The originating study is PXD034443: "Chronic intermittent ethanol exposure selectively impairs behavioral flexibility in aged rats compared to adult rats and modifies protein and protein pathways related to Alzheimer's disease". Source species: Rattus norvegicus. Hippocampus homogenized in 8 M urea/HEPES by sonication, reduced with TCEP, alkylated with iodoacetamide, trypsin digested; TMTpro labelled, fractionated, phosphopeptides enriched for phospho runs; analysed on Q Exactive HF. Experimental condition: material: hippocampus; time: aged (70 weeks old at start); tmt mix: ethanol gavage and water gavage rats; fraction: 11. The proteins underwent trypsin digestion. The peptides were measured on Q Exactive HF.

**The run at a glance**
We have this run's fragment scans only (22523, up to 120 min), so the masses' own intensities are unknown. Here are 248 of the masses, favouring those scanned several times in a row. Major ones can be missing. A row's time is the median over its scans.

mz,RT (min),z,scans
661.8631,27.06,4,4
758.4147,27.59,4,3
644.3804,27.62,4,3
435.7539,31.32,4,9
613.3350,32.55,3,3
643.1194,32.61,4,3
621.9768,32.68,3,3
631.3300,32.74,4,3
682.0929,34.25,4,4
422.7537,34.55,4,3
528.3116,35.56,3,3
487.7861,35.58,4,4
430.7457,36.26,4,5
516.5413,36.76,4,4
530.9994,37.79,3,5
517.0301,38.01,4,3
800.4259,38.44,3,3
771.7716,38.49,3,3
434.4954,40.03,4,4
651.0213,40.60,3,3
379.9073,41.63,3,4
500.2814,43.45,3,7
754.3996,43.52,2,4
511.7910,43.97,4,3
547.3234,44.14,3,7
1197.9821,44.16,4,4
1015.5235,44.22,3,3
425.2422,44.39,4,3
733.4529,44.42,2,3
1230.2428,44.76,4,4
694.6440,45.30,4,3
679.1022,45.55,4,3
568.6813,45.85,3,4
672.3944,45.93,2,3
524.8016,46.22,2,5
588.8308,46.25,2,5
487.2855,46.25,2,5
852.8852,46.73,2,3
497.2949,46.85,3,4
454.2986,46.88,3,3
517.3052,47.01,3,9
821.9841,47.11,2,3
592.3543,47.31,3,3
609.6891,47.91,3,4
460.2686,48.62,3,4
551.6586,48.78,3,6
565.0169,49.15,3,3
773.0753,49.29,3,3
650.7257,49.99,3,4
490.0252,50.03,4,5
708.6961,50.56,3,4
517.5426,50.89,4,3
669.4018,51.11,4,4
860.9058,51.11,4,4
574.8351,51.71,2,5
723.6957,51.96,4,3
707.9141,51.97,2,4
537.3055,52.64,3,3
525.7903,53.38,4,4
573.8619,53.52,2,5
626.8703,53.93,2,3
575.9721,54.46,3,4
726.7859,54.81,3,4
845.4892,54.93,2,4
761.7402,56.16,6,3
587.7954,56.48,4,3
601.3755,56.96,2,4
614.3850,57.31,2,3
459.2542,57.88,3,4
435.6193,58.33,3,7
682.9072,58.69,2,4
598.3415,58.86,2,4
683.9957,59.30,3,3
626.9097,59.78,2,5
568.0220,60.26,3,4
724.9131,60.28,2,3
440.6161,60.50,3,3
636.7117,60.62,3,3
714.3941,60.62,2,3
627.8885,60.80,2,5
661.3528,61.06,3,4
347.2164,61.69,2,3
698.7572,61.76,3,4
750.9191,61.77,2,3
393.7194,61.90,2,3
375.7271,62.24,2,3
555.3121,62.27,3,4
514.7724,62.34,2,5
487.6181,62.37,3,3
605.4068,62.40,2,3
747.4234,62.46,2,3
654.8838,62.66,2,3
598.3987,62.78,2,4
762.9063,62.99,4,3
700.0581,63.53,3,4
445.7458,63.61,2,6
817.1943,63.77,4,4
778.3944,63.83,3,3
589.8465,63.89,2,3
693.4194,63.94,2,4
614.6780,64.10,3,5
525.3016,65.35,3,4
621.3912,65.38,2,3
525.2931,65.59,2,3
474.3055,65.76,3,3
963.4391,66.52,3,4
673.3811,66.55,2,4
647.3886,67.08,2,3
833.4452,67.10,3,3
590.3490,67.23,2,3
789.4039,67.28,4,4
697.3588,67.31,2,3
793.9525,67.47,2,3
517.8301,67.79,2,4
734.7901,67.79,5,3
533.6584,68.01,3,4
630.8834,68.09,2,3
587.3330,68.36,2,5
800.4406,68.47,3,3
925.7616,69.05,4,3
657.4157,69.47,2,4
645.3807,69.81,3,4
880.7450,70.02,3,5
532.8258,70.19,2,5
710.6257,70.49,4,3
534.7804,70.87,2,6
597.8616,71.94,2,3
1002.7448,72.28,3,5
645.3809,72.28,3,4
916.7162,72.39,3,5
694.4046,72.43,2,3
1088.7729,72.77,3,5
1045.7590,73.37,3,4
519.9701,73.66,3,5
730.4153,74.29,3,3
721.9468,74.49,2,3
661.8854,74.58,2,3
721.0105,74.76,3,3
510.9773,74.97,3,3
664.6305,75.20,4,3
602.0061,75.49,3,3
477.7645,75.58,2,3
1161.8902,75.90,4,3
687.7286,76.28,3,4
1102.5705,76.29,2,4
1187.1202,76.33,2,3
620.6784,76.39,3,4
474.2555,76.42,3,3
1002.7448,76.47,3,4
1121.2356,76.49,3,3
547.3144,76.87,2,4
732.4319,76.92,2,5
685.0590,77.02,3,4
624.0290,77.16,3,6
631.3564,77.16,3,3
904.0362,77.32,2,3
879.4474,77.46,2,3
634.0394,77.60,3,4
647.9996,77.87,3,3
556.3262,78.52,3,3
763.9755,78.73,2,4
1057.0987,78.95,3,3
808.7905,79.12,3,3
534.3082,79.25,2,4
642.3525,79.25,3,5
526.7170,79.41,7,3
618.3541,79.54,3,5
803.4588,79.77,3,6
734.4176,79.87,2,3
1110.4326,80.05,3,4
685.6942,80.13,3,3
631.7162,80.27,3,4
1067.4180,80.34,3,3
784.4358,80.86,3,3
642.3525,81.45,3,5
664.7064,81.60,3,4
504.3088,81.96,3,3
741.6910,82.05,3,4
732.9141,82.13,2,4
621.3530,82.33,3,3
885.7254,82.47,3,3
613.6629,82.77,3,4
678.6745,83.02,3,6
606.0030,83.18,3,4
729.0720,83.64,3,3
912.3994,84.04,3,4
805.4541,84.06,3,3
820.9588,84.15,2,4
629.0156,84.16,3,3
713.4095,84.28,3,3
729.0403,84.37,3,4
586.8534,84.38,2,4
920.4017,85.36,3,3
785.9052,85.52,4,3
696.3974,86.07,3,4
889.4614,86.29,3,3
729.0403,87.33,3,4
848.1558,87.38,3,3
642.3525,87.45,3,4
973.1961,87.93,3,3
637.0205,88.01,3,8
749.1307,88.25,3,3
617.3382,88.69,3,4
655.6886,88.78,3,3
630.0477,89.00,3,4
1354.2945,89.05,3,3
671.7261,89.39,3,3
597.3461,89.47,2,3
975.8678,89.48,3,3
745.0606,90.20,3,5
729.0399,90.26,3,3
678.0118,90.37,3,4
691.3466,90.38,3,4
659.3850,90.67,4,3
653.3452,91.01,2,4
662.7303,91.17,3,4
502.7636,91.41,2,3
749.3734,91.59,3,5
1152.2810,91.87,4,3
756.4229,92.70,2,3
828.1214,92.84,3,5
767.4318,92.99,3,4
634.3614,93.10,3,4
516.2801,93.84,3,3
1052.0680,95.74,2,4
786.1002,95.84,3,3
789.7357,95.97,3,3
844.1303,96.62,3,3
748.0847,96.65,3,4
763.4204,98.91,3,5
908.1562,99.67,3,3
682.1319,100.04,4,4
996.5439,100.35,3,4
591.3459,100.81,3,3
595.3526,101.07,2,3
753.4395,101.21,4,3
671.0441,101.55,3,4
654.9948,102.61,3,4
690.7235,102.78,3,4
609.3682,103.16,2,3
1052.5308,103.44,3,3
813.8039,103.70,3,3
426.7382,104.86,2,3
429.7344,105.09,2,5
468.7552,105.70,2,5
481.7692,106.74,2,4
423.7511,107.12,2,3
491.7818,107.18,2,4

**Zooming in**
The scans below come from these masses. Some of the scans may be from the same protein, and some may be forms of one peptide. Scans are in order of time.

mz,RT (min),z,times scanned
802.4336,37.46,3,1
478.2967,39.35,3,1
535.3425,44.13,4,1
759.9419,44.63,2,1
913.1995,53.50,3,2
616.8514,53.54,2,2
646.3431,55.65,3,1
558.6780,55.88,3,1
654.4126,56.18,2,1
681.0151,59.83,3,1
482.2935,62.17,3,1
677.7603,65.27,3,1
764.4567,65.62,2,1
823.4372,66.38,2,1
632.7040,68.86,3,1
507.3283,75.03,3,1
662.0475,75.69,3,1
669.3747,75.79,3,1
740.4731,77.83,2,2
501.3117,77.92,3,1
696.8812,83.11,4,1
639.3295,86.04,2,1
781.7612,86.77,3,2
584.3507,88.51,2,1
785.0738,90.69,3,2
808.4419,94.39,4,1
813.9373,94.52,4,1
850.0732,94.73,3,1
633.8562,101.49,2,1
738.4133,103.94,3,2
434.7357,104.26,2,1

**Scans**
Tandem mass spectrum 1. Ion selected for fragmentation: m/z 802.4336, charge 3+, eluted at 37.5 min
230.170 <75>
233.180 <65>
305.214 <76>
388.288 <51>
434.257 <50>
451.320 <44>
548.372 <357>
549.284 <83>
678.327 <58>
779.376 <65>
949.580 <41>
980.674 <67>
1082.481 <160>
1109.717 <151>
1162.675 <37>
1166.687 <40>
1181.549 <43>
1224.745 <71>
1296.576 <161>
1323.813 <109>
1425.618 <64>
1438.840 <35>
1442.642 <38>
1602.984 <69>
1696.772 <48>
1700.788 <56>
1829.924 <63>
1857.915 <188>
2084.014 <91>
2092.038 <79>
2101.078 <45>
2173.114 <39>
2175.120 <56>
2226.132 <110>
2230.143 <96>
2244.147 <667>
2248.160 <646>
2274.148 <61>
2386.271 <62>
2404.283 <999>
Sequence: [+304.2071]-EDETSTDVDEK[+304.2071]PK[+304.2071] (secure, 99%)
From: Monocarboxylate transporter 1 (Slc16a1, P53987)
Peak labels: 305.214 = whole tag; 434.257 = b1; 451.320 = y1; 548.372 = y2; 549.284 = b2; 678.327 = b3; 779.376 = b4; 980.674 = y3; 1082.481 = b7; 1109.717 = y4; 1181.549 = b8; 1224.745 = y5; 1296.576 = b9; 1323.813 = y6; 1425.618 = b10; 1438.840 = y7; 1829.924 = a11; 1857.915 = b11

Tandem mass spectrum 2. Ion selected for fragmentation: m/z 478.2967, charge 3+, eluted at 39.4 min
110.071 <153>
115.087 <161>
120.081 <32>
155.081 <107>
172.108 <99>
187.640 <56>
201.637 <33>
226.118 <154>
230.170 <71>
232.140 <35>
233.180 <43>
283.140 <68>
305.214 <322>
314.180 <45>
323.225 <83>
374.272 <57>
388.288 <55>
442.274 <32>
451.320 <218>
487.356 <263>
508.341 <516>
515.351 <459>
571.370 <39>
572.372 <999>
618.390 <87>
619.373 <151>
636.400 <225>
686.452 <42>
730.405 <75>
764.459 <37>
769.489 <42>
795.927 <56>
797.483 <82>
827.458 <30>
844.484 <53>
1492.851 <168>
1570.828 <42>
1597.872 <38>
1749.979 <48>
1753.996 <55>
Sequence: [+304.2071]-PIGPQQGK[+304.2071] (secure, 99%)
From: Monocarboxylate transporter 1 (Slc16a1, P53987)
Peak labels: 155.081 = internal GP; 226.118 = internal PQ; 283.140 = internal GPQ; 305.214 = whole tag; 374.272 = a1; 451.320 = y1; 487.356 = a2; 508.341 = y2; 515.351 = b2; 572.372 = b3; 618.390 = y3-H2O; 619.373 = y3-NH3; 636.400 = y3; 764.459 = y4; 769.489 = a5; 797.483 = b5; 844.484 = y5-NH3

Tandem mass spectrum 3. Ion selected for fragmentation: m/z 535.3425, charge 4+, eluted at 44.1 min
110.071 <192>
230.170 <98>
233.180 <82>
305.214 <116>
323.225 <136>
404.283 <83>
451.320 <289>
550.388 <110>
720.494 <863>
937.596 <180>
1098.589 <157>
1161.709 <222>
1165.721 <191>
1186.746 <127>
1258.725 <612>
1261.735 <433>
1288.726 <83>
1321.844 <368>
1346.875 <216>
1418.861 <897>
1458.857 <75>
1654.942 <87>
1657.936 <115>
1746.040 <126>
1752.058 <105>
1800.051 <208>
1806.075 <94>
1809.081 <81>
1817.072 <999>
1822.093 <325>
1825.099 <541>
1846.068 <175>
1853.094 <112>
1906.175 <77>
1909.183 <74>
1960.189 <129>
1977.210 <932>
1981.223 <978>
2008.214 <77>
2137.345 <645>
Sequence: [+304.2071]-AEK[+304.2071]PLRN[+0.9840]GLVK[+304.2071] (uncertain, 45%)
From: Growth differentiation factor 1 (Cers1, Q1HL14), if the peptide is right
Peak labels: 305.214 = whole tag; 451.320 = y1; 550.388 = y2; 720.494 = y4; 937.596 = b3; 1418.861 = b7; 1458.857 = b8-NH3

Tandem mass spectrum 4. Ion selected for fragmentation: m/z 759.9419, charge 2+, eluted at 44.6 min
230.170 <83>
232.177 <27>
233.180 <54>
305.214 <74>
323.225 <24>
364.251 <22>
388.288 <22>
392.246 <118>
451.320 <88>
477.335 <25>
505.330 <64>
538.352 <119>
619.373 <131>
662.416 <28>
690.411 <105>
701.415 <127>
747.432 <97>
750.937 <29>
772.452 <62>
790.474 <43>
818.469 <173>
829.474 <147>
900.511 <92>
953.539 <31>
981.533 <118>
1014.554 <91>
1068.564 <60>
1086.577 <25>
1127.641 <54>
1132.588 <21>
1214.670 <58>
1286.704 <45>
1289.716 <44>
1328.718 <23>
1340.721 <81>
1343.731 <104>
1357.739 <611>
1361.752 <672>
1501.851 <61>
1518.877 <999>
Sequence: [+304.2071]-SLNAGAYSK[+304.2071] (secure, 99%)
From: Palmitoyl-protein thioesterase 1 (Ppt1, P45479)
Peak labels: 305.214 = whole tag; 364.251 = a1; 392.246 = b1; 451.320 = y1; 477.335 = a2; 505.330 = b2; 538.352 = y2; 619.373 = b3; 662.416 = a4; 690.411 = b4; 701.415 = y3; 747.432 = b5; 750.937 = parent-H2O++; 772.452 = y4; 790.474 = a6; 818.469 = b6; 829.474 = y5; 900.511 = y6; 953.539 = a7; 981.533 = b7; 1014.554 = y7; 1068.564 = b8; 1127.641 = y8; 1518.877 = parent

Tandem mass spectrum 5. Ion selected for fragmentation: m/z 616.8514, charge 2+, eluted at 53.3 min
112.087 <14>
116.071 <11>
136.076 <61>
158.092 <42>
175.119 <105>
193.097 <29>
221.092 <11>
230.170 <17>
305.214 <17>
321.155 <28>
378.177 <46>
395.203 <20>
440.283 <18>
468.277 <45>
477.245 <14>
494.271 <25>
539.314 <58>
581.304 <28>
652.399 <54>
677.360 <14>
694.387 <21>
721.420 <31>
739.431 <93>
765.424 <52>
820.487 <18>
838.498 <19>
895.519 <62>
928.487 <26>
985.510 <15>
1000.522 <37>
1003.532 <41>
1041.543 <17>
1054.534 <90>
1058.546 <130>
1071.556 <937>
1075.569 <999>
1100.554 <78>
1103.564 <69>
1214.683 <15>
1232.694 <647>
Sequence: [+304.2071]-YALSVGYR (secure, 99%)
From: Aldo-keto reductase family 1 member A1 (Akr1a1, P51635)
Peak labels: 112.087 = imm R-NH3; 136.076 = imm Y; 158.092 = y1-NH3; 175.119 = y1; 305.214 = whole tag; 321.155 = y2-NH3; 378.177 = y3-NH3; 395.203 = y3; 440.283 = a1; 468.277 = b1; 477.245 = y4-NH3; 494.271 = y4; 539.314 = b2; 581.304 = y5; 652.399 = b3; 677.360 = y6-NH3; 694.387 = y6; 721.420 = b4-H2O; 739.431 = b4; 765.424 = y7; 820.487 = b5-H2O; 838.498 = b5; 895.519 = b6; 1232.694 = parent

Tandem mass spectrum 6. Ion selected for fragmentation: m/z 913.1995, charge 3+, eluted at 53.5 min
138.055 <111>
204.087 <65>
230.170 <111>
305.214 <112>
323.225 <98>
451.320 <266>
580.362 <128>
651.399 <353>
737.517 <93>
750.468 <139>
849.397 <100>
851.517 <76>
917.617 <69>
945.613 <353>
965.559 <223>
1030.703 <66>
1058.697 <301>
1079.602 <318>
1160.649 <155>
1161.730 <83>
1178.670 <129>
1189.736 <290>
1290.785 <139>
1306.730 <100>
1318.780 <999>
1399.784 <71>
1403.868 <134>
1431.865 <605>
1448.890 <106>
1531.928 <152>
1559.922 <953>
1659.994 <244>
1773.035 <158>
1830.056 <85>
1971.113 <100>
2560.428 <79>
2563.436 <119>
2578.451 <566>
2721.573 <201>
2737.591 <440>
Sequence: [+304.2071]-K[+304.2071]AHLMEIQVNGGTVAEK[+304.2071] (secure, 99%)
From: Large ribosomal subunit protein uL3 (Rpl3, P21531)
Peak labels: 305.214 = whole tag; 451.320 = y1; 580.362 = y2; 651.399 = y3; 737.517 = b1; 750.468 = y4; 851.517 = y5; 917.617 = a3; 945.613 = b3; 965.559 = y7; 1030.703 = a4; 1058.697 = b4; 1079.602 = y8; 1178.670 = y9; 1189.736 = b5; 1290.785 = a6; 1306.730 = y10; 1318.780 = b6; 1403.868 = a7; 1431.865 = b7; 1531.928 = a8; 1559.922 = b8; 1773.035 = b10; 1830.056 = b11; 1971.113 = b13-NH3; 2737.591 = parent

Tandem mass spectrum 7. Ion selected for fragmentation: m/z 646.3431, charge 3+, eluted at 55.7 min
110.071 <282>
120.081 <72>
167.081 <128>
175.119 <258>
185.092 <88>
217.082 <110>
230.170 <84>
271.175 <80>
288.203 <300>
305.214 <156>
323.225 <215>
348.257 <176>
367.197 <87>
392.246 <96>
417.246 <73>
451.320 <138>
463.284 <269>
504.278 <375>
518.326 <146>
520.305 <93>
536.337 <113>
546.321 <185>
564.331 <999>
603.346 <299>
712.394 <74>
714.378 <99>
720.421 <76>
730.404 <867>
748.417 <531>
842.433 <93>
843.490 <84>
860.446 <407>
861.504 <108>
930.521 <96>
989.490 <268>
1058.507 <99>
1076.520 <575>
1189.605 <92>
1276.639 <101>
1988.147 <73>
Sequence: [+304.2071]-SATPSLSEEQVSELR (secure, 99%)
From: FERM and PDZ domain-containing protein 4 (Frmpd3, A0A8I5ZZJ0)
Peak labels: 167.081 = internal PS-H2O; 175.119 = y1; 185.092 = internal PS; 217.082 = internal SE; 271.175 = y2-NH3; 288.203 = y2; 305.214 = whole tag; 392.246 = b1; 417.246 = y3; 463.284 = b2; 504.278 = y4; 536.337 = a3; 546.321 = b3-H2O; 564.331 = b3; 603.346 = y5; 714.378 = y6-NH3; 720.421 = a5; 730.404 = b5-H2O; 748.417 = b5; 842.433 = y7-H2O; 843.490 = b6-H2O; 860.446 = y7; 861.504 = b6; 930.521 = b7-H2O; 989.490 = y8; 1058.507 = y9-H2O; 1076.520 = y9; 1189.605 = y10; 1276.639 = y11

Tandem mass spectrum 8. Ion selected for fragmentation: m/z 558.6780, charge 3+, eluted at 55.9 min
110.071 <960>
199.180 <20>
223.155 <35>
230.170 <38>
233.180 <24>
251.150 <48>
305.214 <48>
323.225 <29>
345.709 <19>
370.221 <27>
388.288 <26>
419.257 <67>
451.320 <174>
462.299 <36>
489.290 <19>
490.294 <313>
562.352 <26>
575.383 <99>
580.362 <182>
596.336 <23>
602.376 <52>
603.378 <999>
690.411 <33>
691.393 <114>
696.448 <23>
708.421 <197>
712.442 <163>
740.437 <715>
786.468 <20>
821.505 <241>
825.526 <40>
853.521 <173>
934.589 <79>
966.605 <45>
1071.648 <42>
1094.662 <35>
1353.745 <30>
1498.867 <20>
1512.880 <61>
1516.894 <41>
Sequence: [+304.2071]-NALHLLQEK[+304.2071] (secure, 99%)
From: CST complex subunit STN1 (Stn1, Q6AYD2)
Peak labels: 110.071 = imm H; 223.155 = internal LH-CO; 251.150 = internal LH; 305.214 = whole tag; 345.709 = y3-H2O++; 419.257 = b1; 451.320 = y1; 462.299 = a2; 490.294 = b2; 562.352 = y2-H2O; 575.383 = a3; 580.362 = y2; 603.378 = b3; 690.411 = y3-H2O; 691.393 = y3-NH3; 708.421 = y3; 712.442 = a4; 740.437 = b4; 821.505 = y4; 825.526 = a5; 853.521 = b5; 934.589 = y5; 966.605 = b6; 1071.648 = y6; 1094.662 = b7

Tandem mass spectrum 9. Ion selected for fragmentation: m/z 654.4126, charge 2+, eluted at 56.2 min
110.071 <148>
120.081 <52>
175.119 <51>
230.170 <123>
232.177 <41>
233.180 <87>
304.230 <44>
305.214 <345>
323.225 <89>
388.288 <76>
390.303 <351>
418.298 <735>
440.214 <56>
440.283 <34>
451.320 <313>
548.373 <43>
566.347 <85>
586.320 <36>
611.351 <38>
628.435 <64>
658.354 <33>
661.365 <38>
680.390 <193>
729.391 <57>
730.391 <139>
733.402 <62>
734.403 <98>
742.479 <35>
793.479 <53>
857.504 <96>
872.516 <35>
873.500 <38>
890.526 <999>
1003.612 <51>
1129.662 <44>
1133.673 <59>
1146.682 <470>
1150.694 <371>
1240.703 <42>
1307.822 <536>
Sequence: [+304.2071]-LPASSPK[+304.2071] (outside chance, 25%)
From: Insulin receptor substrate 2 (Irs2, F1MAL5), if the peptide is right
Peak labels: 305.214 = whole tag; 390.303 = a1; 418.298 = b1; 440.214 = internal PASSP; 451.320 = y1; 548.373 = y2; 793.479 = y5; 857.504 = b6; 872.516 = y6-H2O; 873.500 = y6-NH3; 890.526 = y6; 1307.822 = parent

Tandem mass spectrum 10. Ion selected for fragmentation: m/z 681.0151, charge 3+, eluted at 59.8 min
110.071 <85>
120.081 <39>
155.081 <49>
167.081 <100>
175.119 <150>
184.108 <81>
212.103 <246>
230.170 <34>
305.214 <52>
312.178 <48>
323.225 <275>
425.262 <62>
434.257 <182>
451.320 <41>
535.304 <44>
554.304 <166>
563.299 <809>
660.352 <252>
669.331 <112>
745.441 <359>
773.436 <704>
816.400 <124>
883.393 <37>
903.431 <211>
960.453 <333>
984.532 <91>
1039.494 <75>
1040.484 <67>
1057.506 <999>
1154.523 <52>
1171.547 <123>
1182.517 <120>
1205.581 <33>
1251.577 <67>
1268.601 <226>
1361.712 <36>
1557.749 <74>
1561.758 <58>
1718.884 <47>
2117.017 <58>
Sequence: [+304.2071]-EEPLPNPGSFDELHR (secure, 99%)
From: Mitochondrial import receptor subunit TOM40B (Tomm40l, A4F267)
Peak labels: 110.071 = imm H; 120.081 = imm F; 155.081 = internal PG; 175.119 = y1; 184.108 = internal PN-CO; 212.103 = internal PN; 305.214 = whole tag; 312.178 = y2; 425.262 = y3; 434.257 = b1; 535.304 = a2; 554.304 = y4; 563.299 = b2; 660.352 = b3; 669.331 = y5; 745.441 = a4; 773.436 = b4; 816.400 = y6; 903.431 = y7; 960.453 = y8; 984.532 = b6; 1039.494 = y9-H2O; 1040.484 = y9-NH3; 1057.506 = y9; 1154.523 = y10-NH3; 1171.547 = y10; 1251.577 = y11-NH3; 1268.601 = y11

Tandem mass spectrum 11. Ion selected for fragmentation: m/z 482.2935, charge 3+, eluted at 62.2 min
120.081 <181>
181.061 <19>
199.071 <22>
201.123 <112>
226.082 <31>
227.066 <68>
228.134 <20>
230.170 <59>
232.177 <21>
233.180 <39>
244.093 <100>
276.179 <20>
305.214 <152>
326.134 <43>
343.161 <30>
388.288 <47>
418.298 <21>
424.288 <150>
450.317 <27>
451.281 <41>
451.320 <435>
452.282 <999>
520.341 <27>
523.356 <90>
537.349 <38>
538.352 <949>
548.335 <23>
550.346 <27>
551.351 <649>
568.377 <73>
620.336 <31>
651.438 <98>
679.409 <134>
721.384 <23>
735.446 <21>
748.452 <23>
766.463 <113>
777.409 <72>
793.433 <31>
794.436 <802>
Sequence: [+304.2071]-FVQDLSK[+304.2071] (secure, 99%)
From: UTP--glucose-1-phosphate uridylyltransferase (Ugp2, A0A9K3Y8H8)
Peak labels: 120.081 = imm F; 201.123 = internal LS; 228.134 = internal VQ; 244.093 = internal QD; 305.214 = whole tag; 343.161 = internal VQD; 424.288 = a1; 451.320 = y1; 452.282 = b1; 520.341 = y2-H2O; 523.356 = a2; 538.352 = y2; 551.351 = b2; 651.438 = y3; 679.409 = b3; 748.452 = y4-H2O; 766.463 = y4; 777.409 = b4-NH3; 794.436 = b4

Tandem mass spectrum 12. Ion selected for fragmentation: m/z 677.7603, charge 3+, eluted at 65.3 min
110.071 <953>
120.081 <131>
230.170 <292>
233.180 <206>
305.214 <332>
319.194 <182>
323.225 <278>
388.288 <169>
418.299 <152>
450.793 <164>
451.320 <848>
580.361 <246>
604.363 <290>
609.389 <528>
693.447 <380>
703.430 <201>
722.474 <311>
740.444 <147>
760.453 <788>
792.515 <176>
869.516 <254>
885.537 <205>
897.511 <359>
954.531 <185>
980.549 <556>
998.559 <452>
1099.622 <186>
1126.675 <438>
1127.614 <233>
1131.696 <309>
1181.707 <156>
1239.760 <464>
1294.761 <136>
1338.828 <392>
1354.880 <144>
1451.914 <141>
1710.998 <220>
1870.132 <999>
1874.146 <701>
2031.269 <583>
Sequence: [+304.2071]-K[+304.2071]YPELVLEK[+304.2071] (secure, 99%)
From: RCG49295, isoform CRA_f (Pcdhga4, A6J389)
Peak labels: 305.214 = whole tag; 450.793 = b2++; 451.320 = y1; 580.361 = y2; 693.447 = y3; 792.515 = y4; 1126.675 = b4; 1131.696 = y7; 1239.760 = b5; 1294.761 = y8; 1338.828 = b6; 1451.914 = b7; 2031.269 = parent
Likely also present: [+304.2071]-GIEVGHTFYLGTK[+304.2071], 3+, precursor 677.39. Ions: 604.363 = b3; 609.389 = y3; 703.430 = b4; 722.474 = y4; 760.453 = b5; 885.537 = y5; 897.511 = b6; 998.559 = b7

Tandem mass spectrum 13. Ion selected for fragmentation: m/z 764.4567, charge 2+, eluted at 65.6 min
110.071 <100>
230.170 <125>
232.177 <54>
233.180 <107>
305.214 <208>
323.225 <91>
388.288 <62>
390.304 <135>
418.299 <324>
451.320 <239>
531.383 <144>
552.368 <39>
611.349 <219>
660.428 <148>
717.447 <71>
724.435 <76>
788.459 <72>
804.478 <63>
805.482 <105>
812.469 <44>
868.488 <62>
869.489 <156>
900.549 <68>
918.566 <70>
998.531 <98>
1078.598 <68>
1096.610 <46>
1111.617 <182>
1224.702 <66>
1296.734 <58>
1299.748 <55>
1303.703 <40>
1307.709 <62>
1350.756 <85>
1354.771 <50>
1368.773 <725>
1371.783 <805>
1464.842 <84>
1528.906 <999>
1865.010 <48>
Sequence: [+304.2071]-LLEGSIC[+57.0215]K[+304.2071] (secure, 99%)
From: Ras-specific guanine nucleotide-releasing factor 1 (Rasgrf1, P28818)
Peak labels: 305.214 = whole tag; 390.304 = a1; 418.299 = b1; 451.320 = y1; 531.383 = b2; 611.349 = y2; 660.428 = b3; 717.447 = b4; 724.435 = y3; 804.478 = b5; 868.488 = y5

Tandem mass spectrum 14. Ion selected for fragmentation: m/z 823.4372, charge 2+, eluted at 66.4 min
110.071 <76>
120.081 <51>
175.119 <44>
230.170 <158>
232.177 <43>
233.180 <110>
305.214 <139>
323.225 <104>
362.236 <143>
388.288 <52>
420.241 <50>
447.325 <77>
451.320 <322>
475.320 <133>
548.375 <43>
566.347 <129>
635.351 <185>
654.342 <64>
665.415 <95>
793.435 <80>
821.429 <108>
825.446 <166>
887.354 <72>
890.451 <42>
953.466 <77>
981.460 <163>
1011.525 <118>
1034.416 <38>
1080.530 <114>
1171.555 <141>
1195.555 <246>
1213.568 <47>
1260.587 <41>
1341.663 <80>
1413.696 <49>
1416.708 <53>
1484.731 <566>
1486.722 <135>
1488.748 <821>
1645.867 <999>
Sequence: [+304.2071]-GIC[+57.0215]WC[+57.0215]VDK[+304.2071] (secure, 99%)
From: Insulin-like growth factor-binding protein 5 (Igfbp5, P24594)
Peak labels: 305.214 = whole tag; 362.236 = b1; 447.325 = a2; 451.320 = y1; 475.320 = b2; 566.347 = y2; 635.351 = b3; 665.415 = y3; 793.435 = a4; 821.429 = b4; 825.446 = y4; 953.466 = a5; 981.460 = b5; 1011.525 = y5; 1080.530 = b6; 1171.555 = y6; 1195.555 = b7; 1645.867 = parent

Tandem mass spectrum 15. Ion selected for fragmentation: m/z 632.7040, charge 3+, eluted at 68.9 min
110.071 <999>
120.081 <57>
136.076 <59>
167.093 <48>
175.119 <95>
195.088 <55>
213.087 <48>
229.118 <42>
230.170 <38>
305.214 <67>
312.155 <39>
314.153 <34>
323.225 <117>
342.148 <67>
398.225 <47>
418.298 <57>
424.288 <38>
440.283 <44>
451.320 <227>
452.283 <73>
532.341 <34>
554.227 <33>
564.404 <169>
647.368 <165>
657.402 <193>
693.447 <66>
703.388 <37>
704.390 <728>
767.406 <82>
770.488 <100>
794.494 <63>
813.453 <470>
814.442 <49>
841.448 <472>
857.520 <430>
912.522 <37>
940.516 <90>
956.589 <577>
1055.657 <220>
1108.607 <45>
Sequence: [+304.2071]-LNDGHVVSLGLLAQR (secure, 99%)
From: Ras-specific guanine nucleotide-releasing factor 1 (Rasgrf1, P28818)
Peak labels: 110.071 = imm H; 167.093 = internal GH-CO; 175.119 = y1; 195.088 = internal GH; 305.214 = whole tag; 418.298 = b1; 532.341 = b2; 647.368 = b3; 657.402 = y6; 704.390 = b4; 770.488 = y7; 813.453 = a5; 841.448 = b5; 857.520 = y8; 912.522 = a6; 940.516 = b6; 956.589 = y9; 1055.657 = y10; 1108.607 = b8-H2O

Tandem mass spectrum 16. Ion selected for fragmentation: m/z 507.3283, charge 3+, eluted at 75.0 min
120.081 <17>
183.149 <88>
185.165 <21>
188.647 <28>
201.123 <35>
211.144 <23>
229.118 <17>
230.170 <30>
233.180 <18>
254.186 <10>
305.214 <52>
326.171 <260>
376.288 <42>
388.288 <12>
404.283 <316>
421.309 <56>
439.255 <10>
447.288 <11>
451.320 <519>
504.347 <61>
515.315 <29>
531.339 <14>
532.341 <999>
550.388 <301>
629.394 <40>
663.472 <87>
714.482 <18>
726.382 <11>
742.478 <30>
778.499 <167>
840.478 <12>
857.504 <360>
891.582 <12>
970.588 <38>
Sequence: [+304.2071]-VQPLDLVK[+304.2071] (secure, 99%)
From: Mitochondrial 2-oxoglutarate/malate carrier protein (Slc25a11, A6HG73)
Peak labels: 183.149 = internal PL-CO; 201.123 = internal LD-CO; 211.144 = internal PL; 229.118 = internal LD; 305.214 = whole tag; 326.171 = internal PLD; 376.288 = a1; 404.283 = b1; 439.255 = internal PLDL; 451.320 = y1; 504.347 = a2; 515.315 = b2-NH3; 532.341 = b2; 550.388 = y2; 629.394 = b3; 663.472 = y3; 714.482 = a4; 742.478 = b4; 778.499 = y4; 840.478 = b5-NH3; 857.504 = b5; 891.582 = y5; 970.588 = b6

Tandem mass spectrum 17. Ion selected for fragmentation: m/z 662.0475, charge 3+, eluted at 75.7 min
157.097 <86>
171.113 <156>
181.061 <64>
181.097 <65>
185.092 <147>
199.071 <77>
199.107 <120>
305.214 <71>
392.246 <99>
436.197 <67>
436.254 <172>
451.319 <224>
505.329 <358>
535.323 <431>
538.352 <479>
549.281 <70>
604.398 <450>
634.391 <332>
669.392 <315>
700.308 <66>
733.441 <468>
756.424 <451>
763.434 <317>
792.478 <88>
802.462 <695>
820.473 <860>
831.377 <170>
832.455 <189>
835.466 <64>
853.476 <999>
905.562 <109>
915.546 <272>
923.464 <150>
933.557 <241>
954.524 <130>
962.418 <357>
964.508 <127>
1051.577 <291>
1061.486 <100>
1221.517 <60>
Sequence: [+304.2071]-SLVESIPTPSMSK[+304.2071] (secure, 99%)
From: inorganic diphosphatase (Ppa2, D4A830)
Peak labels: 157.097 = internal PS-CO; 171.113 = internal PT-CO; 181.097 = internal PT-H2O; 185.092 = internal PS; 199.107 = internal PT; 305.214 = whole tag; 392.246 = b1; 451.319 = y1; 505.329 = b2; 538.352 = y2; 604.398 = b3; 669.392 = y3; 733.441 = b4; 756.424 = y4; 792.478 = a5; 802.462 = b5-H2O; 820.473 = b5; 835.466 = y5-H2O; 853.476 = y5; 905.562 = a6; 915.546 = b6-H2O; 933.557 = b6; 954.524 = y6; 1051.577 = y7

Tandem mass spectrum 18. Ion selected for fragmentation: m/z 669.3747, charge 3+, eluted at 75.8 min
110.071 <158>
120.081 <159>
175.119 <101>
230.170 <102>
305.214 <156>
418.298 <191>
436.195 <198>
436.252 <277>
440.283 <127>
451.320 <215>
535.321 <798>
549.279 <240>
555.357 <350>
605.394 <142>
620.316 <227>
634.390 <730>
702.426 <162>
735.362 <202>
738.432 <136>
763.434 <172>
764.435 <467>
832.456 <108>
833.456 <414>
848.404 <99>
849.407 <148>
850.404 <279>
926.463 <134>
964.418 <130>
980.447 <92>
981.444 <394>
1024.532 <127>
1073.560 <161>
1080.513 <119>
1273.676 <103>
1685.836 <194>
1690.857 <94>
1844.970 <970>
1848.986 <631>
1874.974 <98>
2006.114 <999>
Sequence: no peptide assigned

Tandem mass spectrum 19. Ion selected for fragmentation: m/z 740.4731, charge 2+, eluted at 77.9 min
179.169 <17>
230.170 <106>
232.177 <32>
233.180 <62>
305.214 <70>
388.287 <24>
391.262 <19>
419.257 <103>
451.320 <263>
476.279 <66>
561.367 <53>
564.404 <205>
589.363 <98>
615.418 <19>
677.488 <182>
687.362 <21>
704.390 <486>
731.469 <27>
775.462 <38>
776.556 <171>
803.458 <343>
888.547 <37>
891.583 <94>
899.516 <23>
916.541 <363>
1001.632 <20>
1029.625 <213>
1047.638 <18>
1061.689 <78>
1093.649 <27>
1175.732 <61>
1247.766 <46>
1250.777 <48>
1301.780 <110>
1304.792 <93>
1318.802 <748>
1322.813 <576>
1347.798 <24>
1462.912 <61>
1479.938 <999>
Sequence: [+304.2071]-NGLDVLLK[+304.2071] (secure, 99%)
From: Mitochondrial 2-oxoglutarate/malate carrier protein (Slc25a11, A6HG73)
Peak labels: 305.214 = whole tag; 391.262 = a1; 419.257 = b1; 451.320 = y1; 476.279 = b2; 561.367 = a3; 564.404 = y2; 589.363 = b3; 677.488 = y3; 687.362 = b4-NH3; 704.390 = b4; 731.469 = parent-H2O++; 775.462 = a5; 776.556 = y4; 803.458 = b5; 888.547 = a6; 891.583 = y5; 899.516 = b6-NH3; 916.541 = b6; 1001.632 = a7; 1029.625 = b7; 1061.689 = y7; 1479.938 = parent

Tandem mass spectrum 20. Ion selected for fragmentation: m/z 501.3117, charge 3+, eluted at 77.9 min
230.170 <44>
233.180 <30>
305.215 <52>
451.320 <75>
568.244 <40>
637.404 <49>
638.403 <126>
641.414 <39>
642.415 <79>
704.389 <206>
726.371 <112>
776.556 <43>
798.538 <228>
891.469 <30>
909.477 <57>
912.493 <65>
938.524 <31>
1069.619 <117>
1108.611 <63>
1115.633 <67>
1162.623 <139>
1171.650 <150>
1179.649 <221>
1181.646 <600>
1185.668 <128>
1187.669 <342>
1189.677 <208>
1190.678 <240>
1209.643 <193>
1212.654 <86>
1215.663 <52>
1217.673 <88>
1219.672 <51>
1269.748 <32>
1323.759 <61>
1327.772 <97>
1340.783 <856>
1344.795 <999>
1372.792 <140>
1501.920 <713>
Sequence: unidentified

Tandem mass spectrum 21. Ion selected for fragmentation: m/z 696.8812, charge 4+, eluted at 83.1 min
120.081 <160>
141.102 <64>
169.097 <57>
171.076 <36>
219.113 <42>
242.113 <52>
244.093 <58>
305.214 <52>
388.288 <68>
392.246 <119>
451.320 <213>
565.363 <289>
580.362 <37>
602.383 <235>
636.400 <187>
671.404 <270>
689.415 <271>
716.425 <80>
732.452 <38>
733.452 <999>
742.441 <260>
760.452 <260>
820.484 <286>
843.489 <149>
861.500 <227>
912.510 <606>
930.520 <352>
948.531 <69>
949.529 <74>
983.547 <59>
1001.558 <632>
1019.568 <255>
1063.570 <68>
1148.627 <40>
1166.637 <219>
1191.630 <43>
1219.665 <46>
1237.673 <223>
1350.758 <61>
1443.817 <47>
Sequence: [+304.2071]-SPLSATSAFAIATAGANESPANK[+304.2071] (secure, 99%)
From: Ras-specific guanine nucleotide-releasing factor 1 (Rasgrf1, P28818)
Peak labels: 120.081 = imm F; 141.102 = internal PA-CO; 169.097 = internal PA; 219.113 = internal AF; 244.093 = internal NE; 305.214 = whole tag; 392.246 = b1; 451.320 = y1; 565.363 = y2; 602.383 = b3; 636.400 = y3; 671.404 = b4-H2O; 689.415 = b4; 716.425 = y4-NH3; 732.452 = a5; 733.452 = y4; 742.441 = b5-H2O; 760.452 = b5; 820.484 = y5; 843.489 = b6-H2O; 861.500 = b6; 930.520 = b7-H2O; 948.531 = b7; 949.529 = y6; 1001.558 = b8-H2O; 1019.568 = b8; 1063.570 = y7; 1166.637 = b9; 1191.630 = y9; 1219.665 = b10-H2O; 1237.673 = b10; 1350.758 = b11

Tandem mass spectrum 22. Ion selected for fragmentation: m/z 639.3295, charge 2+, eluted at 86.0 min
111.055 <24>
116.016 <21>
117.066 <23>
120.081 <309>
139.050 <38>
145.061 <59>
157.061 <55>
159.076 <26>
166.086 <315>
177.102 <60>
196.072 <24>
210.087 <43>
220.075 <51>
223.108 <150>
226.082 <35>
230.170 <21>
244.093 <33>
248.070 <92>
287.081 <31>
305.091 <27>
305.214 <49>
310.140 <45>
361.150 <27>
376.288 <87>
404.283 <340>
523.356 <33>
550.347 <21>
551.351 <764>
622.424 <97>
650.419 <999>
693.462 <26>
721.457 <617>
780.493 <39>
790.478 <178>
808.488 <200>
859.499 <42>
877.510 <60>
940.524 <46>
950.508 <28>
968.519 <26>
Sequence: [+304.2071]-VFVASC[+57.0215]SGF (secure, 99%)
From: SH3 domain binding glutamate-rich protein like 2 (Sh3bgrl2, A0ABK0LV52)
Peak labels: 117.066 = internal SG-CO; 120.081 = imm F; 145.061 = internal SG; 159.076 = internal AS; 166.086 = y1; 220.075 = internal SC[+57.0215]-CO; 223.108 = y2; 248.070 = internal SC[+57.0215]; 287.081 = internal C[+57.0215]SG-H2O; 305.091 = internal C[+57.0215]SG; 305.214 = whole tag; 310.140 = y3; 376.288 = a1; 404.283 = b1; 523.356 = a2; 551.351 = b2; 622.424 = a3; 650.419 = b3; 693.462 = a4; 721.457 = b4; 780.493 = a5; 790.478 = b5-H2O; 808.488 = b5; 940.524 = a6; 950.508 = b6-H2O; 968.519 = b6

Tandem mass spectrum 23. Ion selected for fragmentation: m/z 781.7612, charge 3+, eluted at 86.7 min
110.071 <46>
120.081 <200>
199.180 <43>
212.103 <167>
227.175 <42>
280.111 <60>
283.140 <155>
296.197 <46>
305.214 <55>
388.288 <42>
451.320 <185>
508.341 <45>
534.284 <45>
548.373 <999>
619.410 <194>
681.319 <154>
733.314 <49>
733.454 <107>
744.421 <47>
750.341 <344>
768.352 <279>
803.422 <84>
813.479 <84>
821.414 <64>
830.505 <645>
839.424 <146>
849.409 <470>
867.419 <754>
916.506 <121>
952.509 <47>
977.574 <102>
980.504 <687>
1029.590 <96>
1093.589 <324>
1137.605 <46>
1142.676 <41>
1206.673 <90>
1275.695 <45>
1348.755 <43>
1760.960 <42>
Sequence: [+304.2071]-DNM[+15.9949]SVILIC[+57.0215]FPNAPK[+304.2071] (secure, 99%)
From: Protein phosphatase 1A (Ppm1a, P20650)
Peak labels: 120.081 = imm F; 199.180 = internal IL-CO; 212.103 = internal PN; 227.175 = internal IL; 283.140 = internal PNA; 305.214 = whole tag; 451.320 = y1; 534.284 = b2; 548.373 = y2; 619.410 = y3; 681.319 = b3; 733.454 = y4; 750.341 = b4-H2O; 768.352 = b4; 803.422 = b5-CH4SO; 813.479 = y5-NH3; 830.505 = y5; 839.424 = a5; 849.409 = b5-H2O; 867.419 = b5; 916.506 = b6-CH4SO; 952.509 = a6; 977.574 = y6; 980.504 = b6; 1029.590 = b7-CH4SO; 1093.589 = b7; 1137.605 = y7; 1142.676 = b8-CH4SO; 1206.673 = b8

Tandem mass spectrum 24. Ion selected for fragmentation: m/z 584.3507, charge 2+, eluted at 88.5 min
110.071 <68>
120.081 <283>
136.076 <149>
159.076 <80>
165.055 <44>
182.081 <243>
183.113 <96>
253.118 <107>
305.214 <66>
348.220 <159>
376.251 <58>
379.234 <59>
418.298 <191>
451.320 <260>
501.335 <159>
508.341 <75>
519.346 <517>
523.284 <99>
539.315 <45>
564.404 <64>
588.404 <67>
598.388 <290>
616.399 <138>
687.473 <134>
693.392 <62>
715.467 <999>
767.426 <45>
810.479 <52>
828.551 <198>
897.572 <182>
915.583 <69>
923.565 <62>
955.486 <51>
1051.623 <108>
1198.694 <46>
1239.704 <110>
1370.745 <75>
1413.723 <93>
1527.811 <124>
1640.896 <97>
Sequence: [+304.2071]-ITPVLSAY (secure, 99%)
From: Tripartite motif-containing protein 46 (Trim46, A0A0G2JXN2)
Peak labels: 136.076 = imm Y; 159.076 = internal SA; 182.081 = y1; 253.118 = y2; 305.214 = whole tag; 418.298 = b1; 501.335 = b2-H2O; 519.346 = b2; 588.404 = a3; 598.388 = b3-H2O; 616.399 = b3; 687.473 = a4; 715.467 = b4; 828.551 = b5; 897.572 = b6-H2O; 915.583 = b6

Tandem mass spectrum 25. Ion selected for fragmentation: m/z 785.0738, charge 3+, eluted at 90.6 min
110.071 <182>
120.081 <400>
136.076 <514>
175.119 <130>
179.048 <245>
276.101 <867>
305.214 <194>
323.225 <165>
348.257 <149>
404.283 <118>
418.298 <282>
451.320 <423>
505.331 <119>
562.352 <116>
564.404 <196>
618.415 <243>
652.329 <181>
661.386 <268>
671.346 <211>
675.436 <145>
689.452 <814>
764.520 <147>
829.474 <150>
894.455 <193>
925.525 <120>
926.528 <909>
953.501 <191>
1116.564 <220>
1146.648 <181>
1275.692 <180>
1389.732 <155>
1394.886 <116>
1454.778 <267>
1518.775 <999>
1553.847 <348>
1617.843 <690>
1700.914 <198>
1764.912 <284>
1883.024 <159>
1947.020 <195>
Sequence: none found

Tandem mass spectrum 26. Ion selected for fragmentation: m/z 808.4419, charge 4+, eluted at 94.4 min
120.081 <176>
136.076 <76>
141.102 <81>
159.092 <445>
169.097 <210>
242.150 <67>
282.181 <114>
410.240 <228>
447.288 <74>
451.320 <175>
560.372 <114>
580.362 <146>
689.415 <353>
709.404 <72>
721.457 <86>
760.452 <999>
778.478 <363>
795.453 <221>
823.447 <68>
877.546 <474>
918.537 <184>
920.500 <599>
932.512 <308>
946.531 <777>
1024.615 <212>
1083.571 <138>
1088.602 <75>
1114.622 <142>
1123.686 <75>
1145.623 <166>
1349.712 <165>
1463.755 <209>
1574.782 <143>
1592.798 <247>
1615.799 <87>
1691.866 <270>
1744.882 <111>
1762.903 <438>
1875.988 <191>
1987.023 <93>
Sequence: [+304.2071]-AALEAWPALQIAVENGFGGVHSQEK[+304.2071] (secure, 99%)
From: Pre-rRNA-processing protein TSR2 homolog (Tsr2, A0A8I5ZLR7)
Peak labels: 120.081 = imm F; 141.102 = internal PA-CO; 159.092 = imm W; 169.097 = internal PA; 242.150 = internal LQ; 282.181 = internal PAL; 410.240 = internal PALQ; 447.288 = b2; 451.320 = y1; 560.372 = b3; 580.362 = y2; 689.415 = b4; 760.452 = b5; 795.453 = y4; 918.537 = a6; 932.512 = y5; 946.531 = b6; 1088.602 = y7; 1114.622 = b8; 1145.623 = y8; 1349.712 = y10; 1463.755 = y11; 1574.782 = y12-H2O; 1592.798 = y12; 1691.866 = y13; 1744.882 = y14-H2O; 1762.903 = y14; 1875.988 = y15; 1987.023 = y16-NH3

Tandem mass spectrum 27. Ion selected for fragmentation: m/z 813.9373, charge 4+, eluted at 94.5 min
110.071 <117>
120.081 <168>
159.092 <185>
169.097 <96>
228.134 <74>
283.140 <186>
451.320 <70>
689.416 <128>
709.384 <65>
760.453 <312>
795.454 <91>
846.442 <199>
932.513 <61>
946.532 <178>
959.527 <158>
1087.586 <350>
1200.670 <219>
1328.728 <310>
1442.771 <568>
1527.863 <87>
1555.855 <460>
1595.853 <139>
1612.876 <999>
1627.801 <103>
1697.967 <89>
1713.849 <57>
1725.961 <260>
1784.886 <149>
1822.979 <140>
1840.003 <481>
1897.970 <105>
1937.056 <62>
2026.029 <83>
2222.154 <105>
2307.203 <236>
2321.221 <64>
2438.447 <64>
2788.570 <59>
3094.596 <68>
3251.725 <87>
Sequence: [+304.2071]-AALEAWPALQIAVENGFGGVHSQEK[+304.2071] and a sodium ion in place of a proton (+21.982 Da), position not fixed by the fragments (uncertain, 40%)
From: Pre-rRNA-processing protein TSR2 homolog (Tsr2, A0A8I5ZLR7), if the peptide is right
Peak labels: 110.071 = imm H; 120.081 = imm F; 159.092 = imm W; 451.320 = y1; 689.416 = b4; 760.453 = b5; 795.454 = y4; 932.513 = y5; 946.532 = b6; 1713.849 = y13; 1784.886 = y14; 1897.970 = y15; 2026.029 = y16; 2222.154 = b19; 2307.203 = y19; 2321.221 = b20

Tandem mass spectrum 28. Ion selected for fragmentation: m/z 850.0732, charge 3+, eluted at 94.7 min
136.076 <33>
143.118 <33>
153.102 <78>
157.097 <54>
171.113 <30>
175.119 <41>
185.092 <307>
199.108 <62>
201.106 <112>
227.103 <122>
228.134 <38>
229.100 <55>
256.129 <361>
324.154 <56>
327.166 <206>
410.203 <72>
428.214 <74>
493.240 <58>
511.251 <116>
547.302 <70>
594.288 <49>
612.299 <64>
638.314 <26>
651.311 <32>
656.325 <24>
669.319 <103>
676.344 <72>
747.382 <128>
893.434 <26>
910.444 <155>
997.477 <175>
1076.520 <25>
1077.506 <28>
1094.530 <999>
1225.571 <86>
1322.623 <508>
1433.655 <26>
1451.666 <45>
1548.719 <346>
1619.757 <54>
Sequence: [+42.0106]-AAAATTTGLEAPEPMPSYAEMLQR (secure, 99%)
From: Growth differentiation factor 1 (Cers1, Q1HL14)
Peak labels: 136.076 = imm Y; 143.118 = internal GL-CO; 157.097 = a2; 171.113 = internal GL; 175.119 = y1; 185.092 = b2; 199.108 = internal PE-CO; 201.106 = internal PM-CO; 227.103 = internal PE; 228.134 = a3; 229.100 = internal PM; 256.129 = b3; 324.154 = internal PEP; 327.166 = b4; 410.203 = b5-H2O; 428.214 = b5; 511.251 = b6-H2O; 547.302 = y4; 612.299 = b7-H2O; 669.319 = b8-H2O; 676.344 = y5; 747.382 = y6; 910.444 = y7; 997.477 = y8; 1076.520 = y9-H2O; 1077.506 = y9-NH3; 1094.530 = y9; 1225.571 = y10; 1322.623 = y11; 1433.655 = y12-H2O; 1451.666 = y12; 1548.719 = y13; 1619.757 = y14

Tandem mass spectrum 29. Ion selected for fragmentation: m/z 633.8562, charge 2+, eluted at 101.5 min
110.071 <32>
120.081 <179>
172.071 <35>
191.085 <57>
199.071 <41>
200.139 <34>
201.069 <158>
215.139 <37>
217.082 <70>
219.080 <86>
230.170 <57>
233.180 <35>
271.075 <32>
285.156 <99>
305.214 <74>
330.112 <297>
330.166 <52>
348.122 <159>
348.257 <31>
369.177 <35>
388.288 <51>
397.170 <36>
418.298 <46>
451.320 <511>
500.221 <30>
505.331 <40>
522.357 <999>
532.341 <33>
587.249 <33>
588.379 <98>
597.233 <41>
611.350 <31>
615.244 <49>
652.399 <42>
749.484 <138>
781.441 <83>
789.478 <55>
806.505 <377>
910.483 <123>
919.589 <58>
Sequence: [+42.0106]-LTQTQMAK[+304.2071] (outside chance, 35%)
From: Proline rich protein 2-like 1 (Prp2l1, F1MAE5), if the peptide is right
Peak labels: 305.214 = whole tag; 451.320 = y1; 505.331 = y2-NH3; 522.357 = y2; 781.441 = y4

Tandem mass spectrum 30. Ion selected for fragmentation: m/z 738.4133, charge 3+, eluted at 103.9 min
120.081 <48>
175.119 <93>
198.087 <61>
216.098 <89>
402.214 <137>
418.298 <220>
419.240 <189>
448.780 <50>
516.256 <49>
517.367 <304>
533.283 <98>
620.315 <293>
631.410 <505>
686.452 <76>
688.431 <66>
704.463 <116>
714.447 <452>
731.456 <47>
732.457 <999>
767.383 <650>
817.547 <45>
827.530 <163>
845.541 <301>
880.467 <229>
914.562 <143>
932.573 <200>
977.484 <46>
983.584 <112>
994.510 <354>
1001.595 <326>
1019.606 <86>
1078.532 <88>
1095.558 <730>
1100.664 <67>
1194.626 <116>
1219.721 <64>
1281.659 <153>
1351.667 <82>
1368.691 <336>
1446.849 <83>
Sequence: [+304.2071]-LVNTLSSVTNLFSNPFR (secure, 99%)
From: 85/88 kDa calcium-independent phospholipase A2 (Pla2g6, P97570)
Peak labels: 120.081 = imm F; 175.119 = y1; 198.087 = internal NT-H2O; 216.098 = internal NT; 402.214 = y3-NH3; 418.298 = b1; 419.240 = y3; 516.256 = y4-NH3; 517.367 = b2; 533.283 = y4; 620.315 = y5; 631.410 = b3; 704.463 = a4; 714.447 = b4-H2O; 732.457 = b4; 767.383 = y6; 817.547 = a5; 827.530 = b5-H2O; 845.541 = b5; 880.467 = y7; 914.562 = b6-H2O; 932.573 = b6; 977.484 = y8-NH3; 994.510 = y8; 1001.595 = b7-H2O; 1019.606 = b7; 1078.532 = y9-NH3; 1095.558 = y9; 1100.664 = b8-H2O; 1194.626 = y10; 1219.721 = b9; 1281.659 = y11; 1351.667 = y12-NH3; 1368.691 = y12; 1446.849 = b11

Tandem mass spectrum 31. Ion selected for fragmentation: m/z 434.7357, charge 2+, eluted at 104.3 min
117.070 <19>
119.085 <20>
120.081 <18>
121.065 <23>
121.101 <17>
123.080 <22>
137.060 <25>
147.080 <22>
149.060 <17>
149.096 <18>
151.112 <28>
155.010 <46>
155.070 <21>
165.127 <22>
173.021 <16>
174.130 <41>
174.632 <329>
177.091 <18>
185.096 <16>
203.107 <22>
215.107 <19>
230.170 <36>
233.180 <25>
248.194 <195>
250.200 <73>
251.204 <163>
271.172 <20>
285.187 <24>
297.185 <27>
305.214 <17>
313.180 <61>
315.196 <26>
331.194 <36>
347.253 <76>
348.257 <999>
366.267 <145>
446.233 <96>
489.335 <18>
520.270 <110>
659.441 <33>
Sequence: no confident match

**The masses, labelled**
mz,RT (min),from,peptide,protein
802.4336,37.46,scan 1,[+304.2071]-EDETSTDVDEK[+304.2071]PK[+304.2071],Slc16a1
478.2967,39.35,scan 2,[+304.2071]-PIGPQQGK[+304.2071],Slc16a1
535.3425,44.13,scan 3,[+304.2071]-AEK[+304.2071]PLRN[+0.9840]GLVK[+304.2071] (only a guess),"Cers1, if the peptide is right"
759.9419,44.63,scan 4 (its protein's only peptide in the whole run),[+304.2071]-SLNAGAYSK[+304.2071],Ppt1 (rests on one peptide)
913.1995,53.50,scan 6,[+304.2071]-K[+304.2071]AHLMEIQVNGGTVAEK[+304.2071],Rpl3
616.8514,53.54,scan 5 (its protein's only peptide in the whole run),[+304.2071]-YALSVGYR,Akr1a1 (rests on one peptide)
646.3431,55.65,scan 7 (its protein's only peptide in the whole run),[+304.2071]-SATPSLSEEQVSELR,Frmpd3 (rests on one peptide)
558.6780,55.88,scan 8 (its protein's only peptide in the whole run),[+304.2071]-NALHLLQEK[+304.2071],Stn1 (rests on one peptide)
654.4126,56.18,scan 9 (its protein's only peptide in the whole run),[+304.2071]-LPASSPK[+304.2071] (only a guess),"Irs2, if the peptide is right (rests on one peptide)"
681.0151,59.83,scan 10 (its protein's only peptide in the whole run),[+304.2071]-EEPLPNPGSFDELHR,Tomm40l (rests on one peptide)
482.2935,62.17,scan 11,[+304.2071]-FVQDLSK[+304.2071],Ugp2
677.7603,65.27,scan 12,[+304.2071]-K[+304.2071]YPELVLEK[+304.2071],Pcdhga4
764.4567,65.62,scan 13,[+304.2071]-LLEGSIC[+57.0215]K[+304.2071],Rasgrf1
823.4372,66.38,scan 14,[+304.2071]-GIC[+57.0215]WC[+57.0215]VDK[+304.2071],Igfbp5
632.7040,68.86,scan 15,[+304.2071]-LNDGHVVSLGLLAQR,Rasgrf1
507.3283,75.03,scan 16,[+304.2071]-VQPLDLVK[+304.2071],Slc25a11
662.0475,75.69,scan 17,[+304.2071]-SLVESIPTPSMSK[+304.2071],Ppa2
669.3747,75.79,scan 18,unknown,-
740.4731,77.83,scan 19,[+304.2071]-NGLDVLLK[+304.2071],Slc25a11
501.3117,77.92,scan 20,unknown,-
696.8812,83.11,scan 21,[+304.2071]-SPLSATSAFAIATAGANESPANK[+304.2071],Rasgrf1
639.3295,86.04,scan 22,[+304.2071]-VFVASC[+57.0215]SGF,Sh3bgrl2
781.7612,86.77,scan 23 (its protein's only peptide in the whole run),[+304.2071]-DNM[+15.9949]SVILIC[+57.0215]FPNAPK[+304.2071],Ppm1a (rests on one peptide)
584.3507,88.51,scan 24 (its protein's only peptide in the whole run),[+304.2071]-ITPVLSAY,Trim46 (rests on one peptide)
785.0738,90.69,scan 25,unknown,-
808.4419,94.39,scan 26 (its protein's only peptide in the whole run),[+304.2071]-AALEAWPALQIAVENGFGGVHSQEK[+304.2071],Tsr2 (rests on one peptide)
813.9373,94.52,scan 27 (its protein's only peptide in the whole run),"[+304.2071]-AALEAWPALQIAVENGFGGVHSQEK[+304.2071] plus a sodium ion in place of a proton (+21.982 Da), site not determined (only a guess)","Tsr2, if the peptide is right (rests on one peptide)"
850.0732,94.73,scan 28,[+42.0106]-AAAATTTGLEAPEPMPSYAEMLQR,Cers1
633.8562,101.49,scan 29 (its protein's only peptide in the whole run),[+42.0106]-LTQTQMAK[+304.2071] (only a guess),"Prp2l1, if the peptide is right (rests on one peptide)"
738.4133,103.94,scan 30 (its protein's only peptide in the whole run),[+304.2071]-LVNTLSSVTNLFSNPFR,Pla2g6 (rests on one peptide)
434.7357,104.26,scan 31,unknown,-

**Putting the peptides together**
- Scans 1 and 2: 2 peptides of Monocarboxylate transporter 1 (Slc16a1, P53987). These scans cover residues 197-204 and 456-468 of its 494 residues.
- Scans 13, 15 and 21: 3 peptides of Ras-specific guanine nucleotide-releasing factor 1 (Rasgrf1, P28818). These scans cover residues 7-21, 67-74 and 869-891 of its 1244 residues.
- Scans 16 and 19: 2 peptides of Mitochondrial 2-oxoglutarate/malate carrier protein (Slc25a11, A6HG73). These scans cover residues 39-46 and 261-268 of its 314 residues.